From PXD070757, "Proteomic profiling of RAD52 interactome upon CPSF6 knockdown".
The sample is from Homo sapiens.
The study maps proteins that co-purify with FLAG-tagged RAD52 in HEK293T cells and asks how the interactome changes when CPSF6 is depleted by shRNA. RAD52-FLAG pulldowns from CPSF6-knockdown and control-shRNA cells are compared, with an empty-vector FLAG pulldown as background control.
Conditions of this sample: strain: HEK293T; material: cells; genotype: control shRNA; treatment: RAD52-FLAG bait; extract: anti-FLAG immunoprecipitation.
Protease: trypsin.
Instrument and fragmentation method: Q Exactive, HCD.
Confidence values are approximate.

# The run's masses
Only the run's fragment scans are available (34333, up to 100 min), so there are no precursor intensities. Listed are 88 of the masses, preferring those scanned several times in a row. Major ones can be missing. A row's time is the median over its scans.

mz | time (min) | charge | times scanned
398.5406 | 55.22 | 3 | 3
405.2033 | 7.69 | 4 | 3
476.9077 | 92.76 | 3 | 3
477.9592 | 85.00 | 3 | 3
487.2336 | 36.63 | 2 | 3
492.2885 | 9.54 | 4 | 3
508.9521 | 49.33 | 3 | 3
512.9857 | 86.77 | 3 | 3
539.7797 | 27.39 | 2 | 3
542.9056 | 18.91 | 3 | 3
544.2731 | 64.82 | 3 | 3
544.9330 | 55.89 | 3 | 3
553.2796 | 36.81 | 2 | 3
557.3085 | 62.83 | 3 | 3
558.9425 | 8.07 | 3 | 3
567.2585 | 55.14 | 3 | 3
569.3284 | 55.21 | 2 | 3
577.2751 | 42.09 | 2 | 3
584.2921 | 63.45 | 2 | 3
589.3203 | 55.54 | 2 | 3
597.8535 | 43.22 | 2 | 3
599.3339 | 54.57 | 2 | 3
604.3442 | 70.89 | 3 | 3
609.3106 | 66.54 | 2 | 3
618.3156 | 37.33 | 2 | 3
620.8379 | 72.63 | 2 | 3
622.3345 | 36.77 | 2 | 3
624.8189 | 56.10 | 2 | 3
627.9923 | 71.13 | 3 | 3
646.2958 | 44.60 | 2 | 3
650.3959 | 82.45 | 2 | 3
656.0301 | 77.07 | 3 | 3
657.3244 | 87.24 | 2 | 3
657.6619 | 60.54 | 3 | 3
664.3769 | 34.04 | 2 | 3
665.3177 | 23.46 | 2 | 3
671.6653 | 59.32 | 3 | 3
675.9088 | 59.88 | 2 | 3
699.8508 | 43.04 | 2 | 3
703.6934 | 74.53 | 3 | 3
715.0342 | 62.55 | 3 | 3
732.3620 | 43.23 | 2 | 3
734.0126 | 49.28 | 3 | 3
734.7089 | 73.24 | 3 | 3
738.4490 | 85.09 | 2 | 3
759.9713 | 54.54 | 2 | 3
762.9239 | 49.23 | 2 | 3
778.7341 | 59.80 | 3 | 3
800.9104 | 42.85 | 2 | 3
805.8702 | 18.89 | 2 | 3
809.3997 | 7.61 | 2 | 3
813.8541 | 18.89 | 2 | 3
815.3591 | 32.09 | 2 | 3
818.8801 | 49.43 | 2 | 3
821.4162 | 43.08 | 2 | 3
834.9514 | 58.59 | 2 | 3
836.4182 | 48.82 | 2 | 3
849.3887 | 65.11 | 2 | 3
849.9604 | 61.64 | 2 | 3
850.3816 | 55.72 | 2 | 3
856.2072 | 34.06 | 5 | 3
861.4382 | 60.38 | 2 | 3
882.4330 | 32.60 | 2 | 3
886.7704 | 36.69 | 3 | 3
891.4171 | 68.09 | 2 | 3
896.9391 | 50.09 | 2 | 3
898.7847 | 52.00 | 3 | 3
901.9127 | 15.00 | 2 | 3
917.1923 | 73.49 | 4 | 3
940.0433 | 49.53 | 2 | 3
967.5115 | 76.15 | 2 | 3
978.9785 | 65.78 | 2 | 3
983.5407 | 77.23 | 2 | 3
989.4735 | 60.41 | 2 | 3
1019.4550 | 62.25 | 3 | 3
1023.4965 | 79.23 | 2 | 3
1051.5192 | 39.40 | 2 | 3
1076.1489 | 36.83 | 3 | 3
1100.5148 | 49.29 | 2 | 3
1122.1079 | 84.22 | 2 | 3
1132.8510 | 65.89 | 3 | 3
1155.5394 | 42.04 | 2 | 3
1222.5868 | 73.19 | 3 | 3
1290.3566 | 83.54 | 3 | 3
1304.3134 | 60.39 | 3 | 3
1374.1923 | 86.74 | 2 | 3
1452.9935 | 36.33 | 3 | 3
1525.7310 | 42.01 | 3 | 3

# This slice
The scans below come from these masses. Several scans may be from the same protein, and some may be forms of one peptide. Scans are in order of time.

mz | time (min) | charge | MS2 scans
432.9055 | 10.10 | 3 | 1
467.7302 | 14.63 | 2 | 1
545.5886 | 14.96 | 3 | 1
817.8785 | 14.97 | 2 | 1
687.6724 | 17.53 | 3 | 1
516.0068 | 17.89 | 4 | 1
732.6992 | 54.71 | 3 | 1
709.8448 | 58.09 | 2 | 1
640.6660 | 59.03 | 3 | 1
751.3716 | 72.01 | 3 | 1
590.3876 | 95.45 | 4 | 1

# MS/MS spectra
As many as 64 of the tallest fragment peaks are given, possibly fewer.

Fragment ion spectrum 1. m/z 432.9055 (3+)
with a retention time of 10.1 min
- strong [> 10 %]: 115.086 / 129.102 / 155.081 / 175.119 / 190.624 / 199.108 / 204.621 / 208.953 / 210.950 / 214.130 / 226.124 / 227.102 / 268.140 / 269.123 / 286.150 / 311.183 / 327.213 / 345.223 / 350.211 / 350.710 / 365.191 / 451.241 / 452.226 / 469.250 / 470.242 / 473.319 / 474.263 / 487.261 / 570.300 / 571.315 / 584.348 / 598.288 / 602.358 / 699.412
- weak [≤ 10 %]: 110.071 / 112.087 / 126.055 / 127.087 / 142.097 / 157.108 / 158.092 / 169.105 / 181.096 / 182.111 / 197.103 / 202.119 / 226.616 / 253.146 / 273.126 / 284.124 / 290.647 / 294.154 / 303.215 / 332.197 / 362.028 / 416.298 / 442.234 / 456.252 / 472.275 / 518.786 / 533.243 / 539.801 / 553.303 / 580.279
ID: ERPSQPEGLRK [secure, 99%]
Peak annotations:
* 112.09 = imm(R-NH3)
* 129.10 = y1-H2O
* 199.11 = internal-PE-CO
* 226.62 = b4-H2O++
* 227.10 = internal-PE
* 268.14 = b2-H2O
* 269.12 = b2-NH3
* 284.12 = internal-PEG
* 286.15 = b2
* 290.65 = b5-H2O++
* 303.22 = y2
* 327.21 = internal-GLR
* 350.21 = y6++
* 365.19 = b3-H2O
* 416.30 = y3
* 452.23 = b4-H2O
* 469.25 = internal-RPSQ
* 470.24 = b4
* 473.32 = y4
* 570.30 = a5
* 580.28 = b5-H2O
* 584.35 = y5-H2O
* 598.29 = b5
* 602.36 = y5
* 699.41 = y6

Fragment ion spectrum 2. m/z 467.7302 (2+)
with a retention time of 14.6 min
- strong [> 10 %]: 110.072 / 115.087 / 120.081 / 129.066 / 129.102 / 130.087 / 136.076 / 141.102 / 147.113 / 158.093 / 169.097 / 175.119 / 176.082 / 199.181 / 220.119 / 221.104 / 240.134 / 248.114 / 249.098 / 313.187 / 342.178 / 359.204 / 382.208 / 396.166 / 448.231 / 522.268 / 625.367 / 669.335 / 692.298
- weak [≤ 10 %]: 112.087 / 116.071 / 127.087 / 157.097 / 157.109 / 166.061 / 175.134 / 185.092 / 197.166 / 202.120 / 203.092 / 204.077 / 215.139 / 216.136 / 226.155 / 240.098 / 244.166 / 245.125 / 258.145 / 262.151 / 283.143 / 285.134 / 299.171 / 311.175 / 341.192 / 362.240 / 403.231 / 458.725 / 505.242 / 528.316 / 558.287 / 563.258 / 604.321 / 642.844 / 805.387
ID: QHFYPSR [secure, 99%]
Peak annotations:
* 110.07 = imm(H)
* 112.09 = imm(R-NH3)
* 120.08 = imm(F)
* 136.08 = imm(Y)
* 157.10 = internal-PS-CO
* 157.11 = y1-H2O
* 158.09 = y1-NH3
* 175.12 = y1
* 185.09 = internal-PS
* 245.13 = y2-NH3
* 248.11 = b2-H2O
* 249.10 = b2-NH3
* 262.15 = y2
* 285.13 = internal-HF
* 341.19 = y3-H2O
* 342.18 = y3-NH3
* 359.20 = y3
* 396.17 = b3-NH3
* 458.73 = precursor-H2O++
* 505.24 = y4-NH3
* 522.27 = y4
* 669.34 = y5

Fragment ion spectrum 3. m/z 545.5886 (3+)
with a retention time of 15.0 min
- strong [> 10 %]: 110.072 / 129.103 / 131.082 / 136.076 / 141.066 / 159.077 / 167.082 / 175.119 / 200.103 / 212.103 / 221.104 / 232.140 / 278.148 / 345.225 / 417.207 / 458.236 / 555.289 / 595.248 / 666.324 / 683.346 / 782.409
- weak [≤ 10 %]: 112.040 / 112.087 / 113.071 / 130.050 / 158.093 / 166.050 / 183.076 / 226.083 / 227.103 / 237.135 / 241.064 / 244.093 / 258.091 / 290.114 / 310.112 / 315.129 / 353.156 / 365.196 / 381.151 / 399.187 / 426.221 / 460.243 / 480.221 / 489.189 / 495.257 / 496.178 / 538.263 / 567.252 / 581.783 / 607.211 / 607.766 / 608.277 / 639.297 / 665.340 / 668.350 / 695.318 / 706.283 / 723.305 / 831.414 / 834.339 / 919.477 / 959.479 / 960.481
ID: ASAQDAGDHVQPPEGR [secure, 99%]
Peak annotations:
* 110.07 = imm(H)
* 112.09 = imm(R-NH3)
* 131.08 = a2
* 141.07 = b2-H2O
* 158.09 = y1-NH3
* 159.08 = b2
* 175.12 = y1
* 200.10 = internal-AQ
* 212.10 = b3-H2O
* 227.10 = internal-PE
* 232.14 = y2
* 237.14 = internal-HV
* 244.09 = internal-QD
* 278.15 = y5++
* 310.11 = internal-GDH
* 315.13 = internal-AQD
* 365.20 = internal-HVQ
* 381.15 = internal-AGDH
* 458.24 = y4
* 460.24 = y8++
* 480.22 = internal-DHVQ
* 538.26 = y5-NH3
* 555.29 = y5
* 581.78 = y11++
* 639.30 = y12++
* 665.34 = y6-H2O
* 666.32 = y6-NH3
* 683.35 = y6
* 782.41 = y7
* 919.48 = y8

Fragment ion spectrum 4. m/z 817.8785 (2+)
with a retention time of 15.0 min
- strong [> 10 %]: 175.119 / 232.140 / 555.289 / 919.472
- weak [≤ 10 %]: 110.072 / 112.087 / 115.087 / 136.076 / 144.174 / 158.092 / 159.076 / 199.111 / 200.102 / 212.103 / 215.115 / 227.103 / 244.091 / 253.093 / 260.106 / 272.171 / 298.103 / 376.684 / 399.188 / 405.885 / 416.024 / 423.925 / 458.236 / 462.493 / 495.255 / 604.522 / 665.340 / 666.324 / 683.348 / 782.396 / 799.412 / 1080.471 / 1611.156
The same neutral mass as scan 3, in a different charge state and at about the same time. Recurring here: scan 3's b2, y1, y2, y4, y5, y6 and y8.
ID: ASAQDAGDHVQPPEGR [probable, 90%]
Peak annotations:
* 110.07 = imm(H)
* 112.09 = imm(R-NH3)
* 158.09 = y1-NH3
* 159.08 = b2
* 175.12 = y1
* 200.10 = internal-AQ
* 212.10 = b3-H2O
* 215.12 = y2-NH3
* 227.10 = internal-PE
* 232.14 = y2
* 244.09 = internal-QD
* 253.09 = internal-DH
* 458.24 = y4
* 555.29 = y5
* 665.34 = y6-H2O
* 666.32 = y6-NH3
* 683.35 = y6
* 919.47 = y8
* 1080.47 = b11

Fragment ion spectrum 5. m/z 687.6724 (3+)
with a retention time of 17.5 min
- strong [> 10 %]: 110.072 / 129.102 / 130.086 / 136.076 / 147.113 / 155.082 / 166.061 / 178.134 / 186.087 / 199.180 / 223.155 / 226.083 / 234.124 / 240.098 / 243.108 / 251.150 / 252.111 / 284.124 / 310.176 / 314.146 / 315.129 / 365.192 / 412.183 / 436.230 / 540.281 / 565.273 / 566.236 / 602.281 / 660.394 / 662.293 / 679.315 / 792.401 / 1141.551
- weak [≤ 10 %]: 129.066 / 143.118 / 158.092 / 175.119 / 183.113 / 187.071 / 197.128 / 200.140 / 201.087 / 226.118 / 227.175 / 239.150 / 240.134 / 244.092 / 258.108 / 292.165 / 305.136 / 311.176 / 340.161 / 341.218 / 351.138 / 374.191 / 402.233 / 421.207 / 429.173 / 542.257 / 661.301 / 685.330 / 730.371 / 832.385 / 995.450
ID: IHNAENIQPGEQKYEYK [secure, 99%]
Peak annotations:
* 110.07 = imm(H)
* 129.10 = y1-H2O
* 130.09 = y1-NH3
* 136.08 = imm(Y)
* 147.11 = y1
* 155.08 = internal-PG
* 158.09 = internal-NA-CO
* 186.09 = internal-NA
* 187.07 = internal-GE
* 201.09 = internal-AE
* 223.16 = a2
* 226.08 = internal-EN-H2O
* 226.12 = internal-QP
* 240.10 = internal-EQ-H2O
* 244.09 = internal-EN
* 251.15 = b2
* 252.11 = internal-HN
* 258.11 = internal-EQ
* 284.12 = internal-PGE
* 292.17 = y2-H2O
* 310.18 = y2
* 315.13 = internal-NAE
* 340.16 = b6++
* 365.19 = b3
* 412.18 = internal-QPGE
* 421.21 = y3-H2O
* 429.17 = internal-NAEN
* 436.23 = b4
* 540.28 = internal-PGEQK
* 565.27 = b5
* 602.28 = y4
* 661.30 = b6-H2O
* 662.29 = b6-NH3
* 679.32 = b6
* 730.37 = y5
* 792.40 = b7
* 1141.55 = y9

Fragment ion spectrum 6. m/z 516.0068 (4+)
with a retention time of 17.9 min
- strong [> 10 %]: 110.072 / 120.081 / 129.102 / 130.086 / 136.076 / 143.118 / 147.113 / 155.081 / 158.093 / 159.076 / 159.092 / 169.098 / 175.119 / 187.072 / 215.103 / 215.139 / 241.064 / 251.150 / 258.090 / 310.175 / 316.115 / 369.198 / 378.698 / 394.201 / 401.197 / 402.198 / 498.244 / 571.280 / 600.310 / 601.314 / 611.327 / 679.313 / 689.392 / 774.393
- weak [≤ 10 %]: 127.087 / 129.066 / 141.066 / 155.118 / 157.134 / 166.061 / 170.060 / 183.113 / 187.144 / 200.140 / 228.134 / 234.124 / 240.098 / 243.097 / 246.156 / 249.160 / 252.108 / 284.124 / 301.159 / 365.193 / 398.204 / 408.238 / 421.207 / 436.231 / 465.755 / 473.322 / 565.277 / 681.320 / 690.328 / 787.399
The same neutral mass as scan 5, at another charge and at about the same time. The peaks in common include scan 5's b2, b3, b4, b5, b6, y1 and y2.
ID: IHNAENIQPGEQKYEYK [secure, 99%]
Peak annotations:
* 110.07 = imm(H)
* 129.10 = y1-H2O
* 130.09 = y1-NH3
* 136.08 = imm(Y)
* 147.11 = y1
* 251.15 = b2
* 284.12 = internal-PGE
* 310.18 = y2
* 365.19 = b3
* 408.24 = a4
* 421.21 = y3-H2O
* 436.23 = b4
* 565.28 = b5
* 571.28 = y9++
* 679.31 = b6
* 774.39 = b7-H2O

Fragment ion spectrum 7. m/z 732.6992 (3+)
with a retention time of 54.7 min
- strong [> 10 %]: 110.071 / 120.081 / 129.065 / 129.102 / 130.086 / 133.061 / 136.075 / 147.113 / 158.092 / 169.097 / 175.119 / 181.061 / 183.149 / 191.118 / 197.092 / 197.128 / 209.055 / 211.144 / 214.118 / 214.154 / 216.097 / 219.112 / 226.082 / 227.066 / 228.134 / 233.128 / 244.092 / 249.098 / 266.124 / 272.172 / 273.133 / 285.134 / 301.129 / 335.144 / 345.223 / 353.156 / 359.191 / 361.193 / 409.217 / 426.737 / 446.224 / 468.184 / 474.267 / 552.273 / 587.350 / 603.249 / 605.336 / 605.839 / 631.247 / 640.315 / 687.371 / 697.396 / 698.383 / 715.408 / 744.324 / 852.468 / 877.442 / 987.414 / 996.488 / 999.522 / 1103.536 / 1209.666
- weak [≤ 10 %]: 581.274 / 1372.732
ID: DQIDSQHYPIFHQLEAVR [secure, 99%]
Peak annotations:
* 110.07 = imm(H)
* 120.08 = imm(F)
* 136.08 = imm(Y)
* 158.09 = y1-NH3
* 175.12 = y1
* 183.15 = internal-PI-CO
* 211.14 = internal-PI
* 216.10 = a2
* 226.08 = b2-H2O
* 227.07 = b2-NH3
* 244.09 = b2
* 266.12 = internal-QH
* 273.13 = internal-HY-CO
* 285.13 = internal-FH
* 301.13 = internal-HY
* 335.14 = internal-SQH-H2O
* 345.22 = y3
* 353.16 = internal-SQH
* 426.74 = y7++
* 468.18 = internal-DSQH
* 474.27 = y4
* 587.35 = y5
* 605.34 = y10++
* 605.84 = y10++ iso1
* 697.40 = y6-H2O
* 698.38 = y6-NH3
* 715.41 = y6
* 852.47 = y7
* 987.41 = b8
* 1209.67 = y10
* 1372.73 = y11

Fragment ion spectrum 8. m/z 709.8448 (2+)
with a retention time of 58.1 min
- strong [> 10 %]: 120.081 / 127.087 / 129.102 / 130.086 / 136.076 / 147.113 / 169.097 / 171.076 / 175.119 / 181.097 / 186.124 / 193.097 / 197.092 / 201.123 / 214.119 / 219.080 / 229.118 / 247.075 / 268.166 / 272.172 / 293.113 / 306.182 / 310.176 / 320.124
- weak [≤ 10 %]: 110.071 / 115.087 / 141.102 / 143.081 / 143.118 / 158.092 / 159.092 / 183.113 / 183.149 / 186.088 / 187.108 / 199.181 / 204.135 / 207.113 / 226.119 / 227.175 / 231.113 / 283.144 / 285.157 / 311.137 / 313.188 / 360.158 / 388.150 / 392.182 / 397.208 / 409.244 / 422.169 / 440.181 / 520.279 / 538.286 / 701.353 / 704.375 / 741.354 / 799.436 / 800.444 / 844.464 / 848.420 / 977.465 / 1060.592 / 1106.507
ID: VNVEEFYEVYK [secure, 99%]
Peak annotations:
* 120.08 = imm(F)
* 129.10 = y1-H2O
* 130.09 = y1-NH3
* 136.08 = imm(Y)
* 147.11 = y1
* 186.12 = a2
* 197.09 = b2-NH3
* 201.12 = internal-VE-CO
* 214.12 = b2
* 229.12 = internal-VE
* 283.14 = internal-FY-CO
* 293.11 = internal-YE
* 310.18 = y2
* 311.14 = internal-FY
* 313.19 = b3
* 392.18 = internal-YEV
* 409.24 = y3
* 422.17 = internal-EFY-H2O
* 440.18 = internal-EFY
* 520.28 = y4-H2O
* 538.29 = y4
* 701.35 = y5
* 848.42 = y6
* 977.47 = y7
* 1106.51 = y8

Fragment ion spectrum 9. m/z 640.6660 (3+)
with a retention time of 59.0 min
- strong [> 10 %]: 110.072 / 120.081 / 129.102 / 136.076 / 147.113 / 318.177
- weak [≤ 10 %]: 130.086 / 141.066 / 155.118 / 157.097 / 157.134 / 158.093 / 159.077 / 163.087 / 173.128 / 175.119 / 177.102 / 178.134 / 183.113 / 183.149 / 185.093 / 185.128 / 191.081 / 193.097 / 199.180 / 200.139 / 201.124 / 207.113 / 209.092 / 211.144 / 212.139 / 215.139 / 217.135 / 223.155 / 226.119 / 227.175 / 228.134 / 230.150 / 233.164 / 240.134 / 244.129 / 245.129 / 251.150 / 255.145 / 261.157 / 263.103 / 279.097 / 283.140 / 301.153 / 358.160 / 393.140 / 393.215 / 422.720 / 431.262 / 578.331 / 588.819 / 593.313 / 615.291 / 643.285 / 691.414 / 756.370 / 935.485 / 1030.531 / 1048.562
ID: TKYDNLHLEDLFIGNK [secure, 99%]
Peak annotations:
* 110.07 = imm(H)
* 120.08 = imm(F)
* 129.10 = y1-H2O
* 130.09 = y1-NH3
* 136.08 = imm(Y)
* 147.11 = y1
* 212.14 = b2-H2O
* 230.15 = b2
* 244.13 = y2-NH3
* 261.16 = y2
* 301.15 = y3-NH3
* 318.18 = y3
* 358.16 = internal-LED
* 393.14 = internal-YDN
* 393.22 = b3
* 431.26 = y4
* 578.33 = y5
* 593.31 = y10++
* 615.29 = b10++
* 691.41 = y6
* 935.49 = y8
* 1048.56 = y9

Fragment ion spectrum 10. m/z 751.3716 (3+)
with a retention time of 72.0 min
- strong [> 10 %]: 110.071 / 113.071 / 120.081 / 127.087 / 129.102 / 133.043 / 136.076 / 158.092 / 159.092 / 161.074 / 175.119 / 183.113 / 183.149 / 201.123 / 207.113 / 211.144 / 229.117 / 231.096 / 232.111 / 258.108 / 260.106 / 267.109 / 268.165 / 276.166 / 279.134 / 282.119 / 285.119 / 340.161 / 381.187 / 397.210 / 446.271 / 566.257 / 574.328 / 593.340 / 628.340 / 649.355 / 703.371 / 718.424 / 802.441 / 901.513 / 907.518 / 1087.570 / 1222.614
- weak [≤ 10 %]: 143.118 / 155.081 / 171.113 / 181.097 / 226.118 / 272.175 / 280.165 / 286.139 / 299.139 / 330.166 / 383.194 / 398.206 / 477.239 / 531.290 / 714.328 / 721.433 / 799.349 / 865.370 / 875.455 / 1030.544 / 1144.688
ID: (+57.02)-MATEVAADALGEEWKGYVVR [outside chance, 35%]
Peak annotations:
* 136.08 = imm(Y)
* 158.09 = y1-NH3
* 159.09 = imm(W)
* 161.07 = a1
* 175.12 = y1
* 232.11 = a2
* 258.11 = internal-AAD
* 260.11 = b2
* 330.17 = internal-TEV
* 593.34 = y5
* 721.43 = y6
* 907.52 = y7
* 1222.61 = y10

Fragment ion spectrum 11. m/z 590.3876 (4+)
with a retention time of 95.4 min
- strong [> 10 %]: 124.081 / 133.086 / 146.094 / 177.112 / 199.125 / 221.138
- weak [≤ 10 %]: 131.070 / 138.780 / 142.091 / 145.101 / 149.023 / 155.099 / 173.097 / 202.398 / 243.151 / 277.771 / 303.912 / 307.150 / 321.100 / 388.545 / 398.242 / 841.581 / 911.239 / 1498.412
ID: none found

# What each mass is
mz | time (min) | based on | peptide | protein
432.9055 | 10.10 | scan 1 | ERPSQPEGLRK | EIF4G1
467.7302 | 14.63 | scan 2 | QHFYPSR | EIF4G1
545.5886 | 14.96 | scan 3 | ASAQDAGDHVQPPEGR | PINX1
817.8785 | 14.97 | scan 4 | ASAQDAGDHVQPPEGR | PINX1
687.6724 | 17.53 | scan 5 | IHNAENIQPGEQKYEYK | EIF4G1
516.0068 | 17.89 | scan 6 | IHNAENIQPGEQKYEYK | EIF4G1
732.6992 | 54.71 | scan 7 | DQIDSQHYPIFHQLEAVR | FARS2
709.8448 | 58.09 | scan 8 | VNVEEFYEVYK | NME7
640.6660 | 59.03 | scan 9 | TKYDNLHLEDLFIGNK | NME7
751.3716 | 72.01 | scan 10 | (+57.02)-MATEVAADALGEEWKGYVVR (only a guess) | RPS6, if the peptide is right
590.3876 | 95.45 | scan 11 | unknown | -

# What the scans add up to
- Scans 1, 2, 5 and 6: 3 peptides of Eukaryotic translation initiation factor 4 gamma 1 (EIF4G1, Q04637). These scans cover residues 49-55, 581-597 and 1196-1206 of its 1599 residues.
- Scans 8 and 9: 2 peptides of Nucleoside diphosphate kinase homolog 7 (NME7, Q9Y5B8). These scans cover residues 50-65 and 279-289 of its 376 residues.